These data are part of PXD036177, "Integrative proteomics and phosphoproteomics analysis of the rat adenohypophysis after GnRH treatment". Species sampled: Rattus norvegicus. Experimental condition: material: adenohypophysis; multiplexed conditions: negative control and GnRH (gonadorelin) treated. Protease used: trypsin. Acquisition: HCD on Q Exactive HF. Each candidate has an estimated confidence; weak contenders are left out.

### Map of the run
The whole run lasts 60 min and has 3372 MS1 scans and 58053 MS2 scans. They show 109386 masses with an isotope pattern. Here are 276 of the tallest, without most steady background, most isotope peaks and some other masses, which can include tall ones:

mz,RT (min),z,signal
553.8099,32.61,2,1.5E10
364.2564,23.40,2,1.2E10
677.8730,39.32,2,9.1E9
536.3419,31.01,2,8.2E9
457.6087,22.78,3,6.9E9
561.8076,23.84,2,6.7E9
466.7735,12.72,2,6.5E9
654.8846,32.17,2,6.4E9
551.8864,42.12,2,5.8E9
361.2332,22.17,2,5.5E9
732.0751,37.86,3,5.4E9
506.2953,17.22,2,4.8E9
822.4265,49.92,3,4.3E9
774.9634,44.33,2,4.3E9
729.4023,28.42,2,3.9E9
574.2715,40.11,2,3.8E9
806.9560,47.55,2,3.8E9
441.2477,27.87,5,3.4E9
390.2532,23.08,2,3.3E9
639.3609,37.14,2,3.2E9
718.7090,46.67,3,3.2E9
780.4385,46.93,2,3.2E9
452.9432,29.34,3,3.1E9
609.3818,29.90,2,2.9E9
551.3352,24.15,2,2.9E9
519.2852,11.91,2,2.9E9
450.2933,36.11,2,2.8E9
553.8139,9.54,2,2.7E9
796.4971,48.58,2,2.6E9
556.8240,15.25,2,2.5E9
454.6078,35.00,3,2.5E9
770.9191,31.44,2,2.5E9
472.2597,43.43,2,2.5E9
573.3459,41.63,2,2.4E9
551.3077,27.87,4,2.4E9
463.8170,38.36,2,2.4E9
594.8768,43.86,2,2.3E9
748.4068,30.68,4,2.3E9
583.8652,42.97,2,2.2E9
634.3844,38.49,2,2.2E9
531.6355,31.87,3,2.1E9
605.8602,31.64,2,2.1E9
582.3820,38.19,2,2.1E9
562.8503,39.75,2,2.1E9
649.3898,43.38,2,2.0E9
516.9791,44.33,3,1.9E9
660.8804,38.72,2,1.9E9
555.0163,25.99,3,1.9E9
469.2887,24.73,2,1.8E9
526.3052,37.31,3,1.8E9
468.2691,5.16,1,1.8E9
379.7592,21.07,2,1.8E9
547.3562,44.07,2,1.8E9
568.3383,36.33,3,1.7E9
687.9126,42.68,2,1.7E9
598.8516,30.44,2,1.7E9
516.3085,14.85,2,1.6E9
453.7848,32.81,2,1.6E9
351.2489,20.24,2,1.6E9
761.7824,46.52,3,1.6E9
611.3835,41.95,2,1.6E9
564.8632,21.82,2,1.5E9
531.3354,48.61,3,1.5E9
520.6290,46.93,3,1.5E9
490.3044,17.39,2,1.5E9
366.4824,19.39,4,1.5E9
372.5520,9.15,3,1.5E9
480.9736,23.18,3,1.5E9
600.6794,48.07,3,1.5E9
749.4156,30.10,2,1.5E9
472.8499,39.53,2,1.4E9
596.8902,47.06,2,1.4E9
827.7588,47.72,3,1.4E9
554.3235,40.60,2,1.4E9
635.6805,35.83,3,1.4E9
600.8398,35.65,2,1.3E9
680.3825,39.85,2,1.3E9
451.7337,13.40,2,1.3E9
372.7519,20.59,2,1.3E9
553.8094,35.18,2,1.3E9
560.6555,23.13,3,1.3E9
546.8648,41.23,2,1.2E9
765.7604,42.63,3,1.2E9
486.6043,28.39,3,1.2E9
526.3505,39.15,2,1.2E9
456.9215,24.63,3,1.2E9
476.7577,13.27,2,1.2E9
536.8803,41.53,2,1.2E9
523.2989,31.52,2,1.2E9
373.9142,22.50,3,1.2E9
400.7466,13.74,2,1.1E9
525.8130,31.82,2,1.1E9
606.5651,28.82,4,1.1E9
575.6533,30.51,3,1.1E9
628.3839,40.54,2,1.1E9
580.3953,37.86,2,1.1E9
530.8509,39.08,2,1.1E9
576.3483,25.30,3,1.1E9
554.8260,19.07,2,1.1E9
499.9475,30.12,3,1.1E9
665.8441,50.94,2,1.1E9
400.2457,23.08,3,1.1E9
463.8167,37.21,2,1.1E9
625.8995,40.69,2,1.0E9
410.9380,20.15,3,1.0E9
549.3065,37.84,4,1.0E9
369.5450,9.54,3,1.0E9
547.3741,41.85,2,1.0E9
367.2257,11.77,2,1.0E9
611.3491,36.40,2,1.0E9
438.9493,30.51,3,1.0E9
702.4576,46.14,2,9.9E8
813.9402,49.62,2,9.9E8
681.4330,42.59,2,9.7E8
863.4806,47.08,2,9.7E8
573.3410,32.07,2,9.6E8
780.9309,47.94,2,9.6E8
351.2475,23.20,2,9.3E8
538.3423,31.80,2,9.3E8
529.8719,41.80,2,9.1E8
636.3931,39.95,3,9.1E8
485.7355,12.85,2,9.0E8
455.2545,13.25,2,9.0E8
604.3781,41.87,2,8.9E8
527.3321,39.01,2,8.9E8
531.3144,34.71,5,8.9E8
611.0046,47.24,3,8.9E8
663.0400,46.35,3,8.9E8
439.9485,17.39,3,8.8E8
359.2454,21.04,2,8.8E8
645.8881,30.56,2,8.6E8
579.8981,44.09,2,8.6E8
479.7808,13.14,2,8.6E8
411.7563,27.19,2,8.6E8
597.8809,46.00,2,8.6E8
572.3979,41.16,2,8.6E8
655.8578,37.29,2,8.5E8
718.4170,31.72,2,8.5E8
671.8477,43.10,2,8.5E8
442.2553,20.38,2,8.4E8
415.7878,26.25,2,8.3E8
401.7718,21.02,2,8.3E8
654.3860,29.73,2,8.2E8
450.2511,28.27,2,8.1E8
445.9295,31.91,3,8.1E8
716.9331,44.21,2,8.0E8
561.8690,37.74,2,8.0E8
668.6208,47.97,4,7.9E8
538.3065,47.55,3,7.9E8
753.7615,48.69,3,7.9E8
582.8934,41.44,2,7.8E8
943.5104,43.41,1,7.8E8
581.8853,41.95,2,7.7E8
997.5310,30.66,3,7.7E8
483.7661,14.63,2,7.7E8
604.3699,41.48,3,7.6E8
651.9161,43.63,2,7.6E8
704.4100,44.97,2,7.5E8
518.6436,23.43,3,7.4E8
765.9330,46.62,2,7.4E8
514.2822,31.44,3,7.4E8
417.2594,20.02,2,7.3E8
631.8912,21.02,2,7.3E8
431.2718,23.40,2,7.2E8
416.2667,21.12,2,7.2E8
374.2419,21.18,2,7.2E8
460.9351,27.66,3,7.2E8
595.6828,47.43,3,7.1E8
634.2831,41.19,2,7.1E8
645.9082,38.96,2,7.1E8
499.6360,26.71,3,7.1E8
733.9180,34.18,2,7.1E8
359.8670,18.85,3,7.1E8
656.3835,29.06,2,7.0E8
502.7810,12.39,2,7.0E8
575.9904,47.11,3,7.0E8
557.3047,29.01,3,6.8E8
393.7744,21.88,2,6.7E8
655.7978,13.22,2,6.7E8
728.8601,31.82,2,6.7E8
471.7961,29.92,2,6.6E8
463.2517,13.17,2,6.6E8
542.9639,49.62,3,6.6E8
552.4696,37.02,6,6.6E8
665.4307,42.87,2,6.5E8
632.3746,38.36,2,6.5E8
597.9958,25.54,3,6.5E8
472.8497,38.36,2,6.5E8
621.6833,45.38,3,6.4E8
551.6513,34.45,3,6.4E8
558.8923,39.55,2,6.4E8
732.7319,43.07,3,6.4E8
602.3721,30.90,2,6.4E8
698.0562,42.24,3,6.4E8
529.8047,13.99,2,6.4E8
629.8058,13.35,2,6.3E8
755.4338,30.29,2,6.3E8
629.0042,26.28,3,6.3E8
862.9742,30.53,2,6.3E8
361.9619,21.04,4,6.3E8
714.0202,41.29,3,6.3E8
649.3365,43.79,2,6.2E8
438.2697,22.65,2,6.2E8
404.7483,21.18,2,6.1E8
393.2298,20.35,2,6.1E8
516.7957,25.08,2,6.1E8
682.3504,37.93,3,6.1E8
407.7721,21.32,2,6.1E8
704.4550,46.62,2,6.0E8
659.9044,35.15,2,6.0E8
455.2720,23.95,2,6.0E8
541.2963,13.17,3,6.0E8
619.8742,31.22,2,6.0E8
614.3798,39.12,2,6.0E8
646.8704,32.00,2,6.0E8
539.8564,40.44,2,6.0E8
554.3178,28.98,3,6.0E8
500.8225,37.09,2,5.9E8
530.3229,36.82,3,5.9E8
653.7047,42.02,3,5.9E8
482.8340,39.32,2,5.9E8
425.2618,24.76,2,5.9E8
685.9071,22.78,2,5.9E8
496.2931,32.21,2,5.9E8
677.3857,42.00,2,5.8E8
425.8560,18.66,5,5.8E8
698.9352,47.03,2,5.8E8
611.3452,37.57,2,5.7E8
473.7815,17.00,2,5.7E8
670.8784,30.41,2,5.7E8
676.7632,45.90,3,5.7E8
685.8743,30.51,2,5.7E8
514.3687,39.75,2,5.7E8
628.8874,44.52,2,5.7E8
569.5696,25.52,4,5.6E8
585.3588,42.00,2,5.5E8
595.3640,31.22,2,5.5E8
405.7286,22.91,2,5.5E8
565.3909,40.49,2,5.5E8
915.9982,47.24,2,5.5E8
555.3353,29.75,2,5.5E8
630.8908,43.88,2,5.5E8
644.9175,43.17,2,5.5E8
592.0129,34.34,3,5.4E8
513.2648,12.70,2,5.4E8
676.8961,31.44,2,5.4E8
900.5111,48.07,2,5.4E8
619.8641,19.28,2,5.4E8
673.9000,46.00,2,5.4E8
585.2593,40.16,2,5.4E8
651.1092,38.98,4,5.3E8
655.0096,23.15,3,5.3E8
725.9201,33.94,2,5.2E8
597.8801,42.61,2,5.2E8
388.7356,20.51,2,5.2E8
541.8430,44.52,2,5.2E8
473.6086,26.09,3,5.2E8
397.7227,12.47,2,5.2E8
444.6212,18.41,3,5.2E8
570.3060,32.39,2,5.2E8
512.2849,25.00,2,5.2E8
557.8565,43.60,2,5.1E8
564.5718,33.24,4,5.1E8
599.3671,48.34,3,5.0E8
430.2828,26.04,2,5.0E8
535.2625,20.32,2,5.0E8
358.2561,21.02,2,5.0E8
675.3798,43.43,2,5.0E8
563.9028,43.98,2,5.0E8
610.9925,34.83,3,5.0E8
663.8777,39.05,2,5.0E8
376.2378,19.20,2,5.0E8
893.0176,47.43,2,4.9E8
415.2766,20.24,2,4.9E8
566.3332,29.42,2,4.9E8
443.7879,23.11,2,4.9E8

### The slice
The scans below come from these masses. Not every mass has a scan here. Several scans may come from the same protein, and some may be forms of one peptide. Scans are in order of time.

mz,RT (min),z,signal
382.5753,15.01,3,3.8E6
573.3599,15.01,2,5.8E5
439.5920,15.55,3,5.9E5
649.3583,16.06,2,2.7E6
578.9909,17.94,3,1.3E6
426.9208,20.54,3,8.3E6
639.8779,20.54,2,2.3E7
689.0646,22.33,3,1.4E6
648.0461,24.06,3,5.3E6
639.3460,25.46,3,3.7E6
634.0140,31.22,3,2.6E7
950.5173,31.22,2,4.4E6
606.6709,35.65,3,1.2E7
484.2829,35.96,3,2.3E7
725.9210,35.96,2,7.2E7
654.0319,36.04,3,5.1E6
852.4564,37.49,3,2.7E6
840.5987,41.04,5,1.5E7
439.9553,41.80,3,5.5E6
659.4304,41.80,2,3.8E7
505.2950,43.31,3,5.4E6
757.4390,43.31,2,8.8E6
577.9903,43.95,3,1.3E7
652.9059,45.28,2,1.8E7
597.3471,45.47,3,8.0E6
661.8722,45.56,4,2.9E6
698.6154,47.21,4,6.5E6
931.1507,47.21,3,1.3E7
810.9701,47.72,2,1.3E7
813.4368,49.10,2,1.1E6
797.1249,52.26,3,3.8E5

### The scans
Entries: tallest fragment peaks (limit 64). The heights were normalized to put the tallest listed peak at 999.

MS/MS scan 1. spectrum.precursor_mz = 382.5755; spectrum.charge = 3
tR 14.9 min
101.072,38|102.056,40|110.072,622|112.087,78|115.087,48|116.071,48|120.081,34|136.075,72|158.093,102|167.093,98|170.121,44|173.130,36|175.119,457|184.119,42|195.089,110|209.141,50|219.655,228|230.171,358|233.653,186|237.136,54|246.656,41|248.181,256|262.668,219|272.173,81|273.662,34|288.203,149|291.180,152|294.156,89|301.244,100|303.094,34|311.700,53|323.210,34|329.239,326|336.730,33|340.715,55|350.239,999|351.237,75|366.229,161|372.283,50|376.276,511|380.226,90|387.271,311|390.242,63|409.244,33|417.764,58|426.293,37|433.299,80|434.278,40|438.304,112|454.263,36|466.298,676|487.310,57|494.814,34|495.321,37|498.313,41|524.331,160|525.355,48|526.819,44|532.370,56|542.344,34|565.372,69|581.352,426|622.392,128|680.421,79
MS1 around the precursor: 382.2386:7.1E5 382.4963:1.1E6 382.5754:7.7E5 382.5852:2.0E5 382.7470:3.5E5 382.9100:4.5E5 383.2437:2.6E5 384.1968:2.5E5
Peptide candidates:
1) [+229.1629]-VHVGHVIR | 0.99
Protein: Solute carrier family 4 member 1 adaptor protein (Slc4a1ap, A0A8I6A1K0)
Peak assignments:
mz,ion
110.072,imm(H)
112.087,imm(R-NH3)
158.093,y(1)-NH3+
167.093,internal-GH-CO
175.119,y(1)+
195.089,internal-GH
209.141,internal-HV-CO
230.171,tag ion
233.653,b(2)++
237.136,internal-HV
262.668,y(4)++
288.203,y(2)+
291.180,y(5)++
294.156,internal-HVG
301.244,a(1)+
311.700,b(4)++
329.239,b(1)+
340.715,y(6)++
380.226,b(5)++
387.271,y(3)+
409.244,y(7)++
438.304,a(2)+
466.298,b(2)+
524.331,y(4)+
565.372,b(3)+
581.352,y(5)+
622.392,b(4)+
680.421,y(6)+

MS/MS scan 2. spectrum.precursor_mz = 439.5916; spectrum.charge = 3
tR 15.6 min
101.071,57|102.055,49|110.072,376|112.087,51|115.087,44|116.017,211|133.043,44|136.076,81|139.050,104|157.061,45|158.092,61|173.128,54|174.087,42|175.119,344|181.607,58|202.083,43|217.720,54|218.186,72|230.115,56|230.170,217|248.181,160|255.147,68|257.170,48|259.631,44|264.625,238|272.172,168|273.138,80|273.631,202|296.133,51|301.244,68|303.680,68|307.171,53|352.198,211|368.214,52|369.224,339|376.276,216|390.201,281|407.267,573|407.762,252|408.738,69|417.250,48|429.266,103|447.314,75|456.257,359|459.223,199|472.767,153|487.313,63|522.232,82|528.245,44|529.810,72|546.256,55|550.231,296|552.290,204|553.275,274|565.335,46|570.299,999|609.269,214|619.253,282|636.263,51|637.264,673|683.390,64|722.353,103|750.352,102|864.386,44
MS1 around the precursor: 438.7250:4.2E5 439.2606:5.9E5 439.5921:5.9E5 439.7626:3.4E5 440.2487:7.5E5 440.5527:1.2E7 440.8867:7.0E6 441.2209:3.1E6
Peptide candidates:
1) [+229.1629]-AGAPSEGAAK[+229.1629] | 0.90
Protein: MAP7 domain-containing protein 2 (Map7d2, D4A4L4)
Peak assignments:
mz,ion
102.055,imm(E)
230.170,tag ion
376.276,y(1)+
429.266,b(3)+
447.314,y(2)+
Apparently also in the isolation window: [+229.1629]-C[+57.0215]C[+57.0215]SINSPPR (3+, m/z 440.55): y(1)+ 175.119, y(2)+ 272.172, y(3)+ 369.224, y(4)+ 456.257, b(2)+ 550.231, y(5)+ 570.299, b(3)+ 637.264, b(4)+ 750.352, b(5)+ 864.386

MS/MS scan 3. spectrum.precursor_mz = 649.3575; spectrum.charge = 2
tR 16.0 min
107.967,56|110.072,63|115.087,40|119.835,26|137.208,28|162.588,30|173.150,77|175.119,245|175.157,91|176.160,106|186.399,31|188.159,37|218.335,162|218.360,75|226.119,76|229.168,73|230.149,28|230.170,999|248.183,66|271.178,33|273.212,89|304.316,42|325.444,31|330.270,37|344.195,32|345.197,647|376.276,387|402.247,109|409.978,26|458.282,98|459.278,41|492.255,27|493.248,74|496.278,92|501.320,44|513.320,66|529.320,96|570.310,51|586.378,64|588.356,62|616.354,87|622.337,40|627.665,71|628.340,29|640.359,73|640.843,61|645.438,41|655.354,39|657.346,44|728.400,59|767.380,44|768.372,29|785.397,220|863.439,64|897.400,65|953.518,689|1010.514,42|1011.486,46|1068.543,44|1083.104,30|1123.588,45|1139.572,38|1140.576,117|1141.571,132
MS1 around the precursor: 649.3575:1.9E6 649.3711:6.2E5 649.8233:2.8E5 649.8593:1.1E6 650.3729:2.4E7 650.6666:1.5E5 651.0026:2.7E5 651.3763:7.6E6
Peptide candidates:
1) [+229.1629]-DPQSQPQLR | 0.99
Protein: R3H domain containing 1 (R3hdm1, F1LNT3)
Peak assignments:
mz,ion
175.119,y(1)+
230.170,tag ion
271.178,y(2)-NH3+
345.197,b(1)+
496.278,y(4)-NH3+
513.320,y(4)+
570.310,b(3)+
640.359,prec-H2O++
640.843,prec-NH3++
657.346,b(4)+
728.400,y(6)+
767.380,b(5)-H2O+
768.372,b(5)-NH3+
785.397,b(5)+
953.518,y(8)+
1010.514,b(7)+
1123.588,b(8)+

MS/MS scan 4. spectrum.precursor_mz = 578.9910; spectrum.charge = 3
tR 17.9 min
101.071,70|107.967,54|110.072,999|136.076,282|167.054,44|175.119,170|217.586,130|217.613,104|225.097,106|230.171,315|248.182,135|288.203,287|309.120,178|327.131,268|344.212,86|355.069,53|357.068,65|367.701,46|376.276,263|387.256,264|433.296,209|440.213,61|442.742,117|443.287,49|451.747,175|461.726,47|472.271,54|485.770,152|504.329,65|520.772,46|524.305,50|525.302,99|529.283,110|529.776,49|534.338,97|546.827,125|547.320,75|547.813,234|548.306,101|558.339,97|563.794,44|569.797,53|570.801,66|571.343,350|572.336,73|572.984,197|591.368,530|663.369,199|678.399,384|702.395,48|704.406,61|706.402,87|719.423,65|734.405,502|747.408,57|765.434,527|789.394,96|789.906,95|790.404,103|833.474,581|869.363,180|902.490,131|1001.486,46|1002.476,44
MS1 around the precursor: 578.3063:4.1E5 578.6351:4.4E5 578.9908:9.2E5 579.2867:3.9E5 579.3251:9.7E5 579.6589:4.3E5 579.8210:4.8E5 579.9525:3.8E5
Peptide candidates:
1) [+229.1629]-NVQYVHSSGTGK[+229.1629] | 0.99
Protein: Extracellular matrix organizing protein FRAS1 (Fras1, A0A8I6AIZ0)
Peak assignments:
mz,ion
101.071,imm(Q)
110.072,imm(H)
136.076,imm(Y)
225.097,internal-HS
230.171,tag ion
344.212,b(1)+
376.276,y(1)+
433.296,y(2)+
442.742,y(7)-H2O++
443.287,b(2)+
451.747,y(7)++
485.770,b(6)++
520.772,b(7)-NH3++
529.283,b(7)++
534.338,y(3)+
563.794,b(8)-H2O++
571.343,b(3)+
572.984,prec-H2O+++
591.368,y(4)+
678.399,y(5)+
734.405,b(4)+
747.408,y(6)-H2O+
765.434,y(6)+
833.474,b(5)+
902.490,y(7)+

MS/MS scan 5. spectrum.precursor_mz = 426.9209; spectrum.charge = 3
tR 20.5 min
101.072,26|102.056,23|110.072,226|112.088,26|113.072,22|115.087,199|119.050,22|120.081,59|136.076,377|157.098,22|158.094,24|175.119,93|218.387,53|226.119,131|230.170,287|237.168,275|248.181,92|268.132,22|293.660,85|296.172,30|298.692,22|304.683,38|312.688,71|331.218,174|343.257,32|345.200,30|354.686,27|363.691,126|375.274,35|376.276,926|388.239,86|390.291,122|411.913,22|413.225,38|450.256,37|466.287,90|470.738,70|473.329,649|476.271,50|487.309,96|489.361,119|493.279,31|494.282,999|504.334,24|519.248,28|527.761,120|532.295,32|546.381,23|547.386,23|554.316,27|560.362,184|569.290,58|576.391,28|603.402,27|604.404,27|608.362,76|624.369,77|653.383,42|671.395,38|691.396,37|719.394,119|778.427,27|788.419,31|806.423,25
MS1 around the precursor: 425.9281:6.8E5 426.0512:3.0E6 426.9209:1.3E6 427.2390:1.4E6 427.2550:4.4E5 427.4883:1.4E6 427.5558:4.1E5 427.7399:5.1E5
Peptide candidates:
1) [+229.1629]-TYPQSPK[+229.1629] | 0.99
Protein: MAP7 domain-containing protein 2 (Map7d2, D4A4L4)
Peak assignments:
mz,ion
101.072,imm(Q)
136.076,imm(Y)
226.119,internal-PQ
230.170,tag ion
237.168,y(2)++
331.218,b(1)+
376.276,y(1)+
466.287,a(2)+
473.329,y(2)+
476.271,b(2)-H2O+
494.282,b(2)+
560.362,y(3)+
671.395,y(4)-NH3+
691.396,a(4)+
719.394,b(4)+
778.427,a(5)+
788.419,b(5)-H2O+
806.423,b(5)+

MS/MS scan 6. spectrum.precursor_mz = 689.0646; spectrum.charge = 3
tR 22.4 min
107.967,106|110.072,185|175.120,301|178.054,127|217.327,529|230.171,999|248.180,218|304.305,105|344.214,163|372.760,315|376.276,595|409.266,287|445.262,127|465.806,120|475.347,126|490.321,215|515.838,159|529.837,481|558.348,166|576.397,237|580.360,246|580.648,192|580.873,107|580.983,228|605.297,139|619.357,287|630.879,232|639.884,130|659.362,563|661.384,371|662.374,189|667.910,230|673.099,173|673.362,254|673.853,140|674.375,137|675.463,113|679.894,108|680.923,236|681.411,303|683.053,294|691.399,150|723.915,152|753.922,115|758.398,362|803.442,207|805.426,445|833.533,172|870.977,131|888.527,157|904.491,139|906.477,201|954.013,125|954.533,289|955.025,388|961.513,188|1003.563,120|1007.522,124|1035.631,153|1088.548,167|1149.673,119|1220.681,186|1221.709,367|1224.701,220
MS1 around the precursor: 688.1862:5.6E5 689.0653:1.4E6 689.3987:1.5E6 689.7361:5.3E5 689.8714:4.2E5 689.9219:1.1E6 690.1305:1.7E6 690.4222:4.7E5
Peptide candidates:
1) [+229.1629]-K[+229.1629]TELQTTN[+0.9840]AENK[+229.1629] | 0.95
Protein: Solute carrier family 4 member 1 adaptor protein (Slc4a1ap, A0A8I6A1K0)
Peak assignments:
mz,ion
230.171,tag ion
376.276,y(1)+
409.266,b(3)++
465.806,b(4)++
490.321,y(2)+
529.837,b(5)++
580.360,b(6)++
619.357,y(3)+
630.879,b(7)++
683.053,prec-H2O+++
723.915,b(9)++
805.426,y(5)+
906.477,y(6)+
1007.522,y(7)+

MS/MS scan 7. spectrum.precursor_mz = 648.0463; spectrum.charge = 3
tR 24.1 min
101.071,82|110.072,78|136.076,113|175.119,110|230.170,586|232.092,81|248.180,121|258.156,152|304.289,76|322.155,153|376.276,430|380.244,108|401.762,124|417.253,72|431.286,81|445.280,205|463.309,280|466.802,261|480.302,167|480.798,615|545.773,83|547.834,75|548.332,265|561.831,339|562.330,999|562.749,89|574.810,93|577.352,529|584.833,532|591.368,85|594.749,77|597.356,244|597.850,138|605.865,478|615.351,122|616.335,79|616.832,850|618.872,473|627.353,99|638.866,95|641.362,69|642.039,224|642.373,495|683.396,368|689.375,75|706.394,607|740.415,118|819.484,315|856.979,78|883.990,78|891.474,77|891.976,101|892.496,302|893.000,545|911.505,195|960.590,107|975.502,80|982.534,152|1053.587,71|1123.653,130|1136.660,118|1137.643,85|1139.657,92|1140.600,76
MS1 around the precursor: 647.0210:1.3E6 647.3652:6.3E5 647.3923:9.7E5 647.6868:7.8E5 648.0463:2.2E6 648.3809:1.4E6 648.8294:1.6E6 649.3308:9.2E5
Peptide candidates:
1) [+229.1629]-K[+229.1629]GASSAYLENSK[+229.1629] | 0.99
Protein: Ubiquitin-protein ligase E3A (Ube3a, A0ABK0L068)
Peak assignments:
mz,ion
136.076,imm(Y)
230.170,tag ion
376.276,y(1)+
401.762,b(4)++
445.280,b(5)++
463.309,y(2)+
480.798,b(6)++
562.330,b(7)++
577.352,y(3)+
618.872,b(8)++
642.039,prec-H2O+++
642.373,prec-NH3+++
683.396,b(9)++
706.394,y(4)+
740.415,b(10)++
819.484,y(5)+
960.590,b(6)+
982.534,y(6)+
1053.587,y(7)+
1123.653,b(7)+

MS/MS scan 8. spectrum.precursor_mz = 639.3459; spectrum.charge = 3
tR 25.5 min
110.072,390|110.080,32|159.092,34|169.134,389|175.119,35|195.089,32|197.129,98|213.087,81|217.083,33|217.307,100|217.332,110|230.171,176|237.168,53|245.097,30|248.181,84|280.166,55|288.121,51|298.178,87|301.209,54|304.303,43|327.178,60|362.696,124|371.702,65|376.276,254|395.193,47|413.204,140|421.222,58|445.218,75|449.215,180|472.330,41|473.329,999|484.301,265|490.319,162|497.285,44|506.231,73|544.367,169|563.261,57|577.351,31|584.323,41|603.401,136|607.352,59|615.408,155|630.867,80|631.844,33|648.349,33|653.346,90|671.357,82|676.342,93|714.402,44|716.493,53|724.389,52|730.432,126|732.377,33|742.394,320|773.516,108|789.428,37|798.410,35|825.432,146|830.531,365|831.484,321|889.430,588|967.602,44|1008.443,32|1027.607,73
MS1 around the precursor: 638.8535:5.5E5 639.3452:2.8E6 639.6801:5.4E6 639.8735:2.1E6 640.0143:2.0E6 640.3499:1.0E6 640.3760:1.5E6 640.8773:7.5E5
Peptide candidates:
1) [+229.1629]-APEGSAM[+15.9949]PVTDAAPK[+229.1629] | 0.99
Protein: Septin-9 (Septin9, Q9QZR6)
Peak assignments:
mz,ion
169.134,internal-PV-CO
197.129,internal-PV
217.083,internal-TD
230.171,tag ion
237.168,y(2)++
245.097,internal-M[+15.9949]P
280.166,internal-PVT-H2O
288.121,internal-TDA
298.178,internal-PVT
301.209,b(1)+
376.276,y(1)+
413.204,internal-PVTD
473.329,y(2)+
544.367,y(3)+
584.323,b(4)+
615.408,y(4)+
653.346,b(5)-H2O+
671.357,b(5)+
714.402,a(6)+
724.389,b(6)-H2O+
730.432,y(5)+
742.394,b(6)+
825.432,b(7)-CH4SO+
831.484,y(6)+
889.430,b(7)+
1027.607,y(8)+

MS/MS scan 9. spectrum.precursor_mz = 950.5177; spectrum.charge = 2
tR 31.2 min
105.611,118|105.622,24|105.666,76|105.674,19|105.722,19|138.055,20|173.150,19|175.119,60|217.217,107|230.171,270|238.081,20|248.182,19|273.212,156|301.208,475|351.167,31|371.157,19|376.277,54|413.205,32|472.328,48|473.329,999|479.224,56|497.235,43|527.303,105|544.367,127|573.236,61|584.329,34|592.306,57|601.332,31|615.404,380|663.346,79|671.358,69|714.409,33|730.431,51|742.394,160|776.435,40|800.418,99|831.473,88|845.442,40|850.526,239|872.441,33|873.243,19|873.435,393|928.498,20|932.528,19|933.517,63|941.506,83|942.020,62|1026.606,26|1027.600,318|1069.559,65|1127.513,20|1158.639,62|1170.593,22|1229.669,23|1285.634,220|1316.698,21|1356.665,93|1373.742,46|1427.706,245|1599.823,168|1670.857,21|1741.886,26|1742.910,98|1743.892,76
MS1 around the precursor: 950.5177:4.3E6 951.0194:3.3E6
Compared with scan 8, the neutral mass is about 16.00 Da lighter. Shared peaks include scan 8's b(6)+, y(1)+, y(2)+, y(3)+, y(4)+, y(5)+, y(6)+ and y(8)+. Shifted by that mass: that scan's b(7)+ to 873.435.
Peptide candidates:
1) [+229.1629]-APEGSAMPVTDAAPK[+229.1629] | 0.99
Protein: Septin-9 (Septin9, Q9QZR6)
Peak assignments:
mz,ion
230.171,tag ion
273.212,a(1)+
301.208,b(1)+
371.157,internal-PEGS
376.277,y(1)+
413.205,internal-PVTD
473.329,y(2)+
527.303,b(3)+
544.367,y(3)+
573.236,internal-PEGSAM
584.329,b(4)+
615.404,y(4)+
671.358,b(5)+
730.431,y(5)+
742.394,b(6)+
800.418,y(14)++
831.473,y(6)+
845.442,a(7)+
873.435,b(7)+
941.506,prec-H2O++
1027.600,y(8)+
1069.559,b(9)+
1158.639,y(9)+
1229.669,y(10)+
1285.634,b(11)+
1316.698,y(11)+
1356.665,b(12)+
1373.742,y(12)+
1427.706,b(13)+
1599.823,y(14)+

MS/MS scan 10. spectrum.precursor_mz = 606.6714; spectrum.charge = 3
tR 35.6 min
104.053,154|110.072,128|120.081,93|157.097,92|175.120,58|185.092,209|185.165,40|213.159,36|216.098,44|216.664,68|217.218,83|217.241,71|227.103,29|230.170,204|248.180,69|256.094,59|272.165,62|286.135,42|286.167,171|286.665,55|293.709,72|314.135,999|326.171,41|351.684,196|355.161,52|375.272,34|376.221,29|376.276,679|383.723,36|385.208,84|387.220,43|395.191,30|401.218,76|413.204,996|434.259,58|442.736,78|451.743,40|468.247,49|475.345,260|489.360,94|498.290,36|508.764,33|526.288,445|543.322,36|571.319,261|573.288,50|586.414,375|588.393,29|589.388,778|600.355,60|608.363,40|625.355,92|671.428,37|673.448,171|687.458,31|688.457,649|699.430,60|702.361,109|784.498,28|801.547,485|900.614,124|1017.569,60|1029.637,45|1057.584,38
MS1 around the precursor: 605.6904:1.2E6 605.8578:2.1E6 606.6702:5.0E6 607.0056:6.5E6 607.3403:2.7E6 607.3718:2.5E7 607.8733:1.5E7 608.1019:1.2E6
Peptide candidates:
1) [+229.1629]-GFHMVTNESPLK[+229.1629] | 0.99
Protein: Ubiquitin-protein ligase E3A (Ube3a, A0ABK0L068)
Peak assignments:
mz,ion
104.053,imm(M)
110.072,imm(H)
120.081,imm(F)
230.170,tag ion
286.167,b(3)++
293.709,y(3)++
314.135,internal-ESP
351.684,b(4)++
376.276,y(1)+
401.218,b(5)++
434.259,b(2)+
442.736,b(6)-H2O++
451.743,b(6)++
489.360,y(2)+
508.764,b(7)++
543.322,a(3)+
571.319,b(3)+
573.288,b(8)++
586.414,y(3)+
673.448,y(4)+
702.361,b(4)+
1017.569,y(7)+

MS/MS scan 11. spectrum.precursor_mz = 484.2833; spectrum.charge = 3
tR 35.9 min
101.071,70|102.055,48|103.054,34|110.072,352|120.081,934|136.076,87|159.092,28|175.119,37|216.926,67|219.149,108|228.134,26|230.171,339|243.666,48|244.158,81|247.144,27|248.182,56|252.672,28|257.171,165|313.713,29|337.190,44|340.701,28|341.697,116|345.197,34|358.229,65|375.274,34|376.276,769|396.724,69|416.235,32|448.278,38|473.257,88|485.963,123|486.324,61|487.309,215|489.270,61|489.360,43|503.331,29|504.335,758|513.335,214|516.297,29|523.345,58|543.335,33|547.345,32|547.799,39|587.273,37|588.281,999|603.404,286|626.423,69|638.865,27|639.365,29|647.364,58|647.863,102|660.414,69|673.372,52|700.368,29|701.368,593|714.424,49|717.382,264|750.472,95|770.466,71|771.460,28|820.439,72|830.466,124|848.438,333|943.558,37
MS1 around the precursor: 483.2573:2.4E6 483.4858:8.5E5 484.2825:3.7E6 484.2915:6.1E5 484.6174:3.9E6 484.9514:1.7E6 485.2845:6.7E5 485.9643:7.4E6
Peptide candidates:
1) [+229.1629]-DQDIFVQK[+229.1629] | 0.99
Protein: Biliverdin reductase A (Blvra, P46844)
Peak assignments:
mz,ion
101.071,imm(Q)
120.081,imm(F)
219.149,internal-FV-CO
228.134,internal-VQ
230.171,tag ion
244.158,y(2)-NH3++
247.144,internal-FV
252.672,y(2)++
345.197,b(1)+
376.276,y(1)+
473.257,b(2)+
486.324,y(2)-H2O+
487.309,y(2)-NH3+
504.335,y(2)+
588.281,b(3)+
603.404,y(3)+
673.372,a(4)+
701.368,b(4)+
750.472,y(4)+
820.439,a(5)+
848.438,b(5)+

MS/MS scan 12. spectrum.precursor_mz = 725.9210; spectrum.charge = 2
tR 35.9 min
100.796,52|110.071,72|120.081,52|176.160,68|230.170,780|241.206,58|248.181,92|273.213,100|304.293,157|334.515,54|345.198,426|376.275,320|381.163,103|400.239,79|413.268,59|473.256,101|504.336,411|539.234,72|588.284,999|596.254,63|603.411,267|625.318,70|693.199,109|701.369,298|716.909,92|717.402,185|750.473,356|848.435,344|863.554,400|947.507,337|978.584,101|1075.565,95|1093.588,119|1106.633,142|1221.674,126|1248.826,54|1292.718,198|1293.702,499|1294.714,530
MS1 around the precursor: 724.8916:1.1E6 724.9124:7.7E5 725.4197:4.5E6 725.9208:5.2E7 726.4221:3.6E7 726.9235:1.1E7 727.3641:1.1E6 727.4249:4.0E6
The same neutral mass as scan 11, in a different charge state and at about the same time. Recurring here: scan 11's b(1)+, b(2)+, b(3)+, b(4)+, b(5)+, y(1)+, y(2)+ and y(4)+.
Peptide candidates:
1) [+229.1629]-DQDIFVQK[+229.1629] | 0.99
Protein: Biliverdin reductase A (Blvra, P46844)
Peak assignments:
mz,ion
120.081,imm(F)
230.170,tag ion
345.198,b(1)+
376.275,y(1)+
473.256,b(2)+
504.336,y(2)+
588.284,b(3)+
701.369,b(4)+
716.909,prec-H2O++
717.402,prec-NH3++
750.473,y(4)+
848.435,b(5)+
863.554,y(5)+
947.507,b(6)+
978.584,y(6)+
1075.565,b(7)+

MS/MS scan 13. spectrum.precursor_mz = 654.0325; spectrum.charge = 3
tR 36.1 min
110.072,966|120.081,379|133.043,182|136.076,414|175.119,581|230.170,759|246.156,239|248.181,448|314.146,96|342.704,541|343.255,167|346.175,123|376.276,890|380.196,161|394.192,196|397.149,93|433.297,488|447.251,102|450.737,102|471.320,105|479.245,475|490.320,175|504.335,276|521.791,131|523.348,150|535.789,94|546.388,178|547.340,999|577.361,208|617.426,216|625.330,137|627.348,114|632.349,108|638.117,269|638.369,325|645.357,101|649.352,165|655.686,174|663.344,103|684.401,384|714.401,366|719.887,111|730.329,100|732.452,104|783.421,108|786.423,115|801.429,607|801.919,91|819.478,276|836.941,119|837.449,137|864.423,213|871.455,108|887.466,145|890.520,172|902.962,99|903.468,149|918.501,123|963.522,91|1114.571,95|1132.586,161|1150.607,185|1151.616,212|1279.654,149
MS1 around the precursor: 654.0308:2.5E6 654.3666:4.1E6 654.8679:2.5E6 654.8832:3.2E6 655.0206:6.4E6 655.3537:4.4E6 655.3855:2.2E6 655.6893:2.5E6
Peptide candidates:
1) [+229.1629]-IM[+15.9949]HC[+57.0215]LGLASDIQK[+229.1629] | 0.99
Protein: Biliverdin reductase A (Blvra, P46844)
Peak assignments:
mz,ion
110.072,imm(H)
133.043,imm(C(cam))
230.170,tag ion
343.255,b(1)+
376.276,y(1)+
394.192,b(4)++
450.737,b(5)++
479.245,b(6)++
504.335,y(2)+
535.789,b(7)++
617.426,y(3)+
627.348,b(3)+
732.452,y(4)+
819.478,y(5)+
890.520,y(6)+
Apparently also in the isolation window: [+229.1629]-LQQDSPFSFHGNK[+229.1629] (3+, m/z 655.02): y(2)+ 490.320, y(3)+ 547.340, y(4)+ 684.401, b(4)+ 714.401, b(5)+ 801.429, y(6)+ 918.501, b(8)+ 1132.586, b(9)+ 1279.654

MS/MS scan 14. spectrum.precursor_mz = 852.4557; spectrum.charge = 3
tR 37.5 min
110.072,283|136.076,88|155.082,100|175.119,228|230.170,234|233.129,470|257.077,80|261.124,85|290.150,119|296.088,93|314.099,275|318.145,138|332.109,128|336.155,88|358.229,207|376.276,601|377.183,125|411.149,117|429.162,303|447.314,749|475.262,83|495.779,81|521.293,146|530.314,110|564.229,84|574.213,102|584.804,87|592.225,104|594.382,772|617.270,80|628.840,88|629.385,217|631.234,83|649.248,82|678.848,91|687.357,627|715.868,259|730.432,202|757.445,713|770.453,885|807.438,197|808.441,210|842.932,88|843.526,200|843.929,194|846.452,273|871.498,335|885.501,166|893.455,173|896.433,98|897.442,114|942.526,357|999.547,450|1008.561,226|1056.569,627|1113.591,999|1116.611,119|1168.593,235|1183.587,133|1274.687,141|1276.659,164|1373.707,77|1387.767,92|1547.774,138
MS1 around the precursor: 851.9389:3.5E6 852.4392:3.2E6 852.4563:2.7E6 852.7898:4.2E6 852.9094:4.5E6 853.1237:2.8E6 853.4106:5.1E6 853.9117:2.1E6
Peptide candidates:
1) [+229.1629]-SNVVTIGTDSAIC[+57.0215]HTPVVAGTAR | 0.99
Protein: Extracellular matrix organizing protein FRAS1 (Fras1, A0A8I6AIZ0)
Peak assignments:
mz,ion
110.072,imm(H)
175.119,y(1)+
230.170,tag ion
475.262,y(5)+
495.779,y(10)-H2O++
530.314,b(3)+
584.804,y(11)++
629.385,b(4)+
730.432,b(5)+
770.453,y(8)+
842.932,b(14)++
846.452,prec-H2O+++
871.498,y(9)+
893.455,b(15)++
1008.561,y(10)+
1116.611,b(9)+
1168.593,y(11)+
1274.687,b(11)+
1387.767,b(12)+

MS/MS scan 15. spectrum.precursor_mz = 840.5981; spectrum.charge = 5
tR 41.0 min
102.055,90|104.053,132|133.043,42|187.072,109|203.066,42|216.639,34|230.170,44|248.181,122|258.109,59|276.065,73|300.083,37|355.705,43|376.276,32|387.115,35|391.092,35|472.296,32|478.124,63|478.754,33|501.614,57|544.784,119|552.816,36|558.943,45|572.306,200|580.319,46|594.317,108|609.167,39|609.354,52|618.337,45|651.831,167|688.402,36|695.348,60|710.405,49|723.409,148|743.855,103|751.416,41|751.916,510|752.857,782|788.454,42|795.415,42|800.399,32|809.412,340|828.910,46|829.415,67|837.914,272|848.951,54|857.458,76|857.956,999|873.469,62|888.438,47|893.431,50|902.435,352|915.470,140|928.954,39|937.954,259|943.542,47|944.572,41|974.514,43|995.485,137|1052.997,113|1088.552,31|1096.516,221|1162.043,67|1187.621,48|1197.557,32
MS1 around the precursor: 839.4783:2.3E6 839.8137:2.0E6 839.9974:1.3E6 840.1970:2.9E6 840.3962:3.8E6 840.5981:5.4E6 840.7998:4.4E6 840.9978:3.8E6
Peptide candidates:
1) [+229.1629]-GDGGRHPSDEAANGPASGEQADGSLEDSC[+57.0215]IVRIGGEEGGR as its M+3 isotope | 0.45
2) [+229.1629]-GDGGRHPSDEAAN[+0.9840]GPASGEQADGSLEDSC[+57.0215]IVRIGGEEGGR as its M+2 isotope | 0.10
Protein: Sphingomyelin phosphodiesterase 3 (Smpd3, O35049), if the peptide is right
Peak assignments for the first candidate:
mz,ion
102.055,imm(E)
133.043,imm(C(cam))
230.170,tag ion
651.831,y(12)++
695.348,y(13)++
743.855,y(14)-H2O++
752.857,y(14)++
809.412,b(6)+

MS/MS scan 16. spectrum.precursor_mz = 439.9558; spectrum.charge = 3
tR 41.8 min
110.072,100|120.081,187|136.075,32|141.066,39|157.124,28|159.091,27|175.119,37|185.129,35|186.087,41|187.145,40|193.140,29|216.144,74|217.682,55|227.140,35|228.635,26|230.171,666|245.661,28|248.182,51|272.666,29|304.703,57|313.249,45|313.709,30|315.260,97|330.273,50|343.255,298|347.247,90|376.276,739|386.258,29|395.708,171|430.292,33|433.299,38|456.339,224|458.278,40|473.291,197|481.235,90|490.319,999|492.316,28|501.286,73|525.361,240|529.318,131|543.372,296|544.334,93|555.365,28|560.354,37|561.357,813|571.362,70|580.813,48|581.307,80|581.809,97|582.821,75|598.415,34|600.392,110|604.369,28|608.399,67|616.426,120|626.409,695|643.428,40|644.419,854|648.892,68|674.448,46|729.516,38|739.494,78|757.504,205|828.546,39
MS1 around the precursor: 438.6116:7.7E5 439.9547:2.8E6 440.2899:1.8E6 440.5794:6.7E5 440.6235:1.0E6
Peptide candidates:
1) [+229.1629]-IISTLANK[+229.1629] | 0.99
Protein: Fibronectin type III and SPRY domain containing 1-like (Fsd1l, A0A0G2JZ60)
Peak assignments:
mz,ion
185.129,internal-LA
186.087,internal-AN
230.171,tag ion
245.661,y(2)++
272.666,y(3)-NH3++
315.260,a(1)+
343.255,b(1)+
376.276,y(1)+
456.339,b(2)+
473.291,y(2)-NH3+
490.319,y(2)+
525.361,b(3)-H2O+
543.372,b(3)+
544.334,y(3)-NH3+
561.357,y(3)+
616.426,a(4)+
626.409,b(4)-H2O+
644.419,b(4)+
739.494,b(5)-H2O+
757.504,b(5)+
828.546,b(6)+

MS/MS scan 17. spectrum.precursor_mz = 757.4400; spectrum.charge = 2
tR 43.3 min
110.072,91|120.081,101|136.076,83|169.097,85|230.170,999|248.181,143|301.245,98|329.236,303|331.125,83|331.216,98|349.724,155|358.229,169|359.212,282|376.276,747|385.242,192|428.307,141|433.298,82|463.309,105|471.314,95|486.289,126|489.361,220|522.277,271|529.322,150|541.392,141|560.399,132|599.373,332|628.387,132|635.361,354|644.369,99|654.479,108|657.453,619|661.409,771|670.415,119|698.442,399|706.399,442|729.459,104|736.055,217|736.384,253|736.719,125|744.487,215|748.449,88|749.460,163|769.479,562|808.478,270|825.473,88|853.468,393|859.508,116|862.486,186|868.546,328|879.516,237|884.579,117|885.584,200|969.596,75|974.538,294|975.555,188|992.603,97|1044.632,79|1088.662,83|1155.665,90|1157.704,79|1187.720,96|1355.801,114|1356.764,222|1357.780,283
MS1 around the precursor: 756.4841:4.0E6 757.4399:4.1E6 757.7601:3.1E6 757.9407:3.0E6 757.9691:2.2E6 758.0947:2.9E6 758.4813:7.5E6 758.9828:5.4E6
Peptide candidates:
1) [+229.1629]-EYLAFPTSK[+229.1629] | 0.99
Protein: Sphingomyelin phosphodiesterase 3 (Smpd3, O35049)
Peak assignments:
mz,ion
120.081,imm(F)
136.076,imm(Y)
230.170,tag ion
331.216,a(1)+
359.212,b(1)+
376.276,y(1)+
463.309,y(2)+
522.277,b(2)+
635.361,b(3)+
661.409,y(4)+
706.399,b(4)+
808.478,y(5)+
825.473,a(5)+
853.468,b(5)+
862.486,y(6)-NH3+
879.516,y(6)+
992.603,y(7)+
1155.665,y(8)+

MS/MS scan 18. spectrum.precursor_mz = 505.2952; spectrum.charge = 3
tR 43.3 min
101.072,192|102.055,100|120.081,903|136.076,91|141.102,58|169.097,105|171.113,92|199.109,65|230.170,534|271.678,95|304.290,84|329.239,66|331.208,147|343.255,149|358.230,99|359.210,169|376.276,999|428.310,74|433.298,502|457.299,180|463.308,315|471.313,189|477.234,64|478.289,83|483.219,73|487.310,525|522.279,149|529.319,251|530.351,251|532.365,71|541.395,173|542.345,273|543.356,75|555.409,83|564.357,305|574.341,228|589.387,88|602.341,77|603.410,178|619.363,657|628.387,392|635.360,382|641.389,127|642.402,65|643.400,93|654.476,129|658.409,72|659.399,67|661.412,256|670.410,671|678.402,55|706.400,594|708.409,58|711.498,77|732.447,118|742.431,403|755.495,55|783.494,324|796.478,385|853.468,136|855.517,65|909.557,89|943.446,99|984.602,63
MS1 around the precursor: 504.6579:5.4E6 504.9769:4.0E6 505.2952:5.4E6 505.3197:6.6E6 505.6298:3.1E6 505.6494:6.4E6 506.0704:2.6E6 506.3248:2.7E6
Same neutral mass as scan 17, at another charge and at about the same time. The peaks in common include that scan's b(1)+, b(2)+, b(3)+, b(4)+, b(5)+, y(1)+, y(2)+ and y(4)+.
Peptide candidates:
1) [+229.1629]-EYLAFPTSK[+229.1629] | 0.99
Protein: Sphingomyelin phosphodiesterase 3 (Smpd3, O35049)
Peak assignments:
mz,ion
102.055,imm(E)
120.081,imm(F)
136.076,imm(Y)
230.170,tag ion
331.208,y(4)++
359.210,b(1)+
376.276,y(1)+
463.308,y(2)+
522.279,b(2)+
564.357,y(3)+
635.360,b(3)+
643.400,y(4)-H2O+
661.412,y(4)+
678.402,a(4)+
706.400,b(4)+
853.468,b(5)+
Apparently also in the isolation window: [+229.1629]-VAEVPALVQK[+229.1629] (3+, m/z 504.66): b(3)+ 529.319, b(4)+ 628.387, b(6)+ 796.478, b(7)+ 909.557

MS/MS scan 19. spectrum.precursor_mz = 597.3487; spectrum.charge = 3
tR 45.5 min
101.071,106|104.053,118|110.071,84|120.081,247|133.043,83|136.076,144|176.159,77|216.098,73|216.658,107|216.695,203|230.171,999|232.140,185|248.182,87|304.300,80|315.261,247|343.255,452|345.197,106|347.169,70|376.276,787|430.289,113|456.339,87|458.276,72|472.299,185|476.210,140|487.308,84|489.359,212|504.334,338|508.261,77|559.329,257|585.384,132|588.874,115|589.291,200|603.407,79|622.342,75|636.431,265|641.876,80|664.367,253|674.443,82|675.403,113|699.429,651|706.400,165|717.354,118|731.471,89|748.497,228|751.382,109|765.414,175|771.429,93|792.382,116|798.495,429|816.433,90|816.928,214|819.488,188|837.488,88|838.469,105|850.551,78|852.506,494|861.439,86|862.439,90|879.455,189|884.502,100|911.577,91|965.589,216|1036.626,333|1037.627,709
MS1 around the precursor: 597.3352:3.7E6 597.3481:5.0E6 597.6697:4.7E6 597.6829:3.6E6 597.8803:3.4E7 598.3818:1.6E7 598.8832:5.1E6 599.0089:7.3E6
Peptide candidates:
1) [+229.1629]-IEINVLNTC[+57.0215]QK[+229.1629] | 0.99
Protein: MAP7 domain-containing protein 2 (Map7d2, D4A4L4)
Peak assignments:
mz,ion
101.071,imm(Q)
133.043,imm(C(cam))
230.171,tag ion
315.261,a(1)+
343.255,b(1)+
376.276,y(1)+
472.299,b(2)+
487.308,y(2)-NH3+
504.334,y(2)+
585.384,b(3)+
664.367,y(3)+
699.429,b(4)+
765.414,y(4)+
798.495,b(5)+
861.439,y(5)-H2O+
862.439,y(5)-NH3+
879.455,y(5)+
911.577,b(6)+

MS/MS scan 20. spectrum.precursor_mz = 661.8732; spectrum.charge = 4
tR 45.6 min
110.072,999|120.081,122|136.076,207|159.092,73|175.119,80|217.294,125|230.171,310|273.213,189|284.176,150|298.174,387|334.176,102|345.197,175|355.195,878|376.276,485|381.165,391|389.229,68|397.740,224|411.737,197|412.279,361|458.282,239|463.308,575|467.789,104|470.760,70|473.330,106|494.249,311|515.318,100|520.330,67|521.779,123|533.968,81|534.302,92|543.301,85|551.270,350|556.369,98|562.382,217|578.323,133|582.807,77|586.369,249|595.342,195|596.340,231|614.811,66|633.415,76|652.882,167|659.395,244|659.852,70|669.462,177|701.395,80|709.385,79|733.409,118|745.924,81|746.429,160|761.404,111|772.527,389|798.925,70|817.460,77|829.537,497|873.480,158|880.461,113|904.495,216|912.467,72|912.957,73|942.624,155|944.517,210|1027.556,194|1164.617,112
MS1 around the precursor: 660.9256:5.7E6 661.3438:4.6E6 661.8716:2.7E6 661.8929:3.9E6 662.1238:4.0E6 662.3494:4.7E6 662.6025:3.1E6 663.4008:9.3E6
Peptide candidates:
1) [+229.1629]-NVLLHQAGEIWHISASPADK[+229.1629] | 0.99
Protein: EARP and GARP complex-interacting protein 1 (Eipr1, Q5PPK9)
Peak assignments:
mz,ion
110.072,imm(H)
159.092,imm(W)
230.171,tag ion
376.276,y(1)+
467.789,b(6)++
543.301,b(12)+++
556.369,b(3)+
596.340,b(9)++
652.882,b(10)++
659.395,y(4)+
745.924,b(11)++
746.429,y(5)+
817.460,y(6)+
904.495,y(7)+
Apparently also in the isolation window: [+229.1629]-DIHNIYGLYVHM[+15.9949]ATADGLIQR (4+, m/z 662.10): y(1)+ 175.119, b(2)+ 458.282, y(5)+ 586.369, b(3)+ 595.342, y(6)+ 701.395, b(4)+ 709.385, y(8)+ 873.480, y(9)+ 944.517

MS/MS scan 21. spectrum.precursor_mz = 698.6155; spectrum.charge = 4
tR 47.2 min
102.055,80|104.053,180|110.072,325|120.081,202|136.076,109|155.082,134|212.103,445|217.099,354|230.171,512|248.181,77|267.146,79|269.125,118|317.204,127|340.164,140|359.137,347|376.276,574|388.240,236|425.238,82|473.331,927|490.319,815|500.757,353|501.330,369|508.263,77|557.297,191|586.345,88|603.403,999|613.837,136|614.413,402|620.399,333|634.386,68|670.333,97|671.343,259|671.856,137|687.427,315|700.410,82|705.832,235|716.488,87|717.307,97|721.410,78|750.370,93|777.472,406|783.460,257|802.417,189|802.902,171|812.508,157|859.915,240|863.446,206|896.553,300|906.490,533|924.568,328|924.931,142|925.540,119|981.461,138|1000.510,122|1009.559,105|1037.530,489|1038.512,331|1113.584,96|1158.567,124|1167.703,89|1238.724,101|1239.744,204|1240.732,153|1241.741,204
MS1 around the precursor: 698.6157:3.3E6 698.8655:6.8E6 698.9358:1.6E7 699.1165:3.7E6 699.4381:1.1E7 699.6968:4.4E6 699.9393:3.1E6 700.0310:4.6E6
Peptide candidates:
1) [+229.1629]-YDNQIHIIDFDDENNIINK[+229.1629] | 0.99
Protein: EARP and GARP complex-interacting protein 1 (Eipr1, Q5PPK9)
Peak assignments:
mz,ion
102.055,imm(E)
110.072,imm(H)
120.081,imm(F)
136.076,imm(Y)
230.171,tag ion
376.276,y(1)+
490.319,y(2)+
500.757,b(6)++
508.263,b(2)+
557.297,b(7)++
603.403,y(3)+
613.837,b(8)++
671.343,b(9)++
716.488,y(4)+
750.370,b(4)+
859.915,b(12)++
863.446,b(5)+
981.461,b(14)++
1000.510,b(6)+
1113.584,b(7)+

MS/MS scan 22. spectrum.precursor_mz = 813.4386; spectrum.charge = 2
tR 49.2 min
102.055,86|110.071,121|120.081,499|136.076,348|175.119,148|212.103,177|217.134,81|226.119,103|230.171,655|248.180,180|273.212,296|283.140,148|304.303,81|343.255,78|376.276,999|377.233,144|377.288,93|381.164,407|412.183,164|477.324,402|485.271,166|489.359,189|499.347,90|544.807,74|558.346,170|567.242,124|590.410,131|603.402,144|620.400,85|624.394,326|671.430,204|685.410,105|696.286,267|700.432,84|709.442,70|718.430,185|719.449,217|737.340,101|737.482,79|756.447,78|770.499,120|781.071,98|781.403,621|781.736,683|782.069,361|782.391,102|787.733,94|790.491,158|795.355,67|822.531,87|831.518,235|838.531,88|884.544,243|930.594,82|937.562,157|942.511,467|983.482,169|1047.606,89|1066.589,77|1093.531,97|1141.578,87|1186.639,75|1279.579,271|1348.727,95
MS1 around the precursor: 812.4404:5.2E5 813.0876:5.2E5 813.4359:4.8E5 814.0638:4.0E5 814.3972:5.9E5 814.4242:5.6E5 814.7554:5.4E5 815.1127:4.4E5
Peptide candidates:
1) [+229.1629]-C[+47.9847]WEVIDNIK[+229.1629] | 0.90
Protein: Fibronectin type III and SPRY domain containing 1-like (Fsd1l, A0A0G2JZ60)
Peak assignments:
mz,ion
102.055,imm(E)
230.171,tag ion
376.276,y(1)+
381.164,b(1)+
489.359,y(2)+
567.242,b(2)+
603.402,y(3)+
696.286,b(3)+
718.430,y(4)+
795.355,b(4)+
831.518,y(5)+

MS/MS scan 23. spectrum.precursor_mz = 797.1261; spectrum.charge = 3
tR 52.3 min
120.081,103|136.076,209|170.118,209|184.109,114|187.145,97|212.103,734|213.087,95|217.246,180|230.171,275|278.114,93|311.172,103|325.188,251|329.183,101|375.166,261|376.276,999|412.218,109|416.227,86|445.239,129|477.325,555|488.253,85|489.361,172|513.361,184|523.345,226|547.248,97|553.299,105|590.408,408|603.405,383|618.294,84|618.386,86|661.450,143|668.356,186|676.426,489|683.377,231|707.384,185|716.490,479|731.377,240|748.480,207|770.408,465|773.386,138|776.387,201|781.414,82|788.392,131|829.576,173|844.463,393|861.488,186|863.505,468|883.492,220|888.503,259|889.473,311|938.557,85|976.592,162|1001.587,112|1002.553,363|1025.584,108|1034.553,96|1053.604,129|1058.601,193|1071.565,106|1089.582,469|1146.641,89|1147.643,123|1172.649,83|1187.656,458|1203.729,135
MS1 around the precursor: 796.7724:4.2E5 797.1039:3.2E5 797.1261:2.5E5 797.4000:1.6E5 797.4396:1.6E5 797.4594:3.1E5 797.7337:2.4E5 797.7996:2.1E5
Peptide candidates:
1) [+229.1629]-GM[+15.9949]IDNLLSPNLIDSALTK[+229.1629] | 0.90
Protein: Glia-derived nexin (Serpine2, P07092)
Peak assignments:
mz,ion
230.171,tag ion
325.188,internal-PNL
376.276,y(1)+
412.218,internal-LSPN
477.325,y(2)+
553.299,internal-PNLID
590.408,y(3)+
661.450,y(4)+
748.480,y(5)+
776.387,b(5)+
863.505,y(6)+
889.473,b(6)+
938.557,b(7)-CH4SO+
976.592,y(7)+
1002.553,b(7)+
1025.584,b(8)-CH4SO+
1071.565,b(8)-H2O+
1089.582,b(8)+
1203.729,y(9)+

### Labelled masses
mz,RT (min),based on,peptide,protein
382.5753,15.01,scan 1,[+229.1629]-VHVGHVIR,Slc4a1ap
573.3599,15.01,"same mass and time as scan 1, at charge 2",[+229.1629]-VHVGHVIR,Slc4a1ap
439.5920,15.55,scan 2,[+229.1629]-AGAPSEGAAK[+229.1629],Map7d2
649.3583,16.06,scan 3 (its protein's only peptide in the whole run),[+229.1629]-DPQSQPQLR,R3hdm1 (rests on one peptide)
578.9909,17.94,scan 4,[+229.1629]-NVQYVHSSGTGK[+229.1629],Fras1
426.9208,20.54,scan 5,[+229.1629]-TYPQSPK[+229.1629],Map7d2
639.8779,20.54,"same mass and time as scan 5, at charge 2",[+229.1629]-TYPQSPK[+229.1629],Map7d2
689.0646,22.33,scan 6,[+229.1629]-K[+229.1629]TELQTTN[+0.9840]AENK[+229.1629],Slc4a1ap
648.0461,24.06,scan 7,[+229.1629]-K[+229.1629]GASSAYLENSK[+229.1629],Ube3a
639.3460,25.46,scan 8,[+229.1629]-APEGSAM[+15.9949]PVTDAAPK[+229.1629],Septin9
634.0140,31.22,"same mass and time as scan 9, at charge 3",[+229.1629]-APEGSAMPVTDAAPK[+229.1629],Septin9
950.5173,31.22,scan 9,[+229.1629]-APEGSAMPVTDAAPK[+229.1629],Septin9
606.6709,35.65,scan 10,[+229.1629]-GFHMVTNESPLK[+229.1629],Ube3a
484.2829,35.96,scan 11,[+229.1629]-DQDIFVQK[+229.1629],Blvra
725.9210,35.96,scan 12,[+229.1629]-DQDIFVQK[+229.1629],Blvra
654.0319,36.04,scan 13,[+229.1629]-IM[+15.9949]HC[+57.0215]LGLASDIQK[+229.1629],Blvra
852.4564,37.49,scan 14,[+229.1629]-SNVVTIGTDSAIC[+57.0215]HTPVVAGTAR,Fras1
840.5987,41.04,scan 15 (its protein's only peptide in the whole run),[+229.1629]-GDGGRHPSDEAANGPASGEQADGSLEDSC[+57.0215]IVRIGGEEGGR as its M+3 isotope (only a guess),"Smpd3, if the peptide is right (rests on one peptide)"
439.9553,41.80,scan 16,[+229.1629]-IISTLANK[+229.1629],Fsd1l
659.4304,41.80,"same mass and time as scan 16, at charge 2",[+229.1629]-IISTLANK[+229.1629],Fsd1l
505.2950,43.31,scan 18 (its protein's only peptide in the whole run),[+229.1629]-EYLAFPTSK[+229.1629],Smpd3 (rests on one peptide)
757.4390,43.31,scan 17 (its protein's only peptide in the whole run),[+229.1629]-EYLAFPTSK[+229.1629],Smpd3 (rests on one peptide)
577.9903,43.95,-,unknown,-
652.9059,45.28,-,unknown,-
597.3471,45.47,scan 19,[+229.1629]-IEINVLNTC[+57.0215]QK[+229.1629],Map7d2
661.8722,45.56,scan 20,[+229.1629]-NVLLHQAGEIWHISASPADK[+229.1629],Eipr1
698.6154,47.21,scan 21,[+229.1629]-YDNQIHIIDFDDENNIINK[+229.1629],Eipr1
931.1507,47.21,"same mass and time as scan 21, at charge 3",[+229.1629]-YDNQIHIIDFDDENNIINK[+229.1629],Eipr1
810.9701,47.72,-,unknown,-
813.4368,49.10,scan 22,[+229.1629]-C[+47.9847]WEVIDNIK[+229.1629],Fsd1l
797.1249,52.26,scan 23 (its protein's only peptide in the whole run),[+229.1629]-GM[+15.9949]IDNLLSPNLIDSALTK[+229.1629],Serpine2 (rests on one peptide)

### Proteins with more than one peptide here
- Scans 1 and 6: 2 peptides of Solute carrier family 4 member 1 adaptor protein (Slc4a1ap, A0A8I6A1K0). These scans cover residues 203-210 and 534-545 of its 738 residues.
- Scans 2, 5 and 19: 3 peptides of MAP7 domain-containing protein 2 (Map7d2, D4A4L4). These scans cover residues 13-22, 326-332 and 618-628 of its 763 residues.
- Scans 4 and 14: 2 peptides of Extracellular matrix organizing protein FRAS1 (Fras1, A0A8I6AIZ0). These scans cover residues 2272-2283 and 3294-3316 of its 4014 residues.
- Scans 7 and 10: 2 peptides of Ubiquitin-protein ligase E3A (Ube3a, A0ABK0L068). These scans cover residues 88-99 and 729-740 of its 868 residues.
- Scans 11, 12 and 13: 2 peptides of Biliverdin reductase A (Blvra, P46844). These scans cover residues 253-260 and 277-289 of its 295 residues.
- Scans 16 and 22: 2 peptides of Fibronectin type III and SPRY domain containing 1-like (Fsd1l, A0A0G2JZ60). These scans cover residues 11-18 and 218-226 of its 508 residues.
- Scans 20 and 21: 2 peptides of EARP and GARP complex-interacting protein 1 (Eipr1, Q5PPK9). These scans cover residues 39-77 of its 386 residues.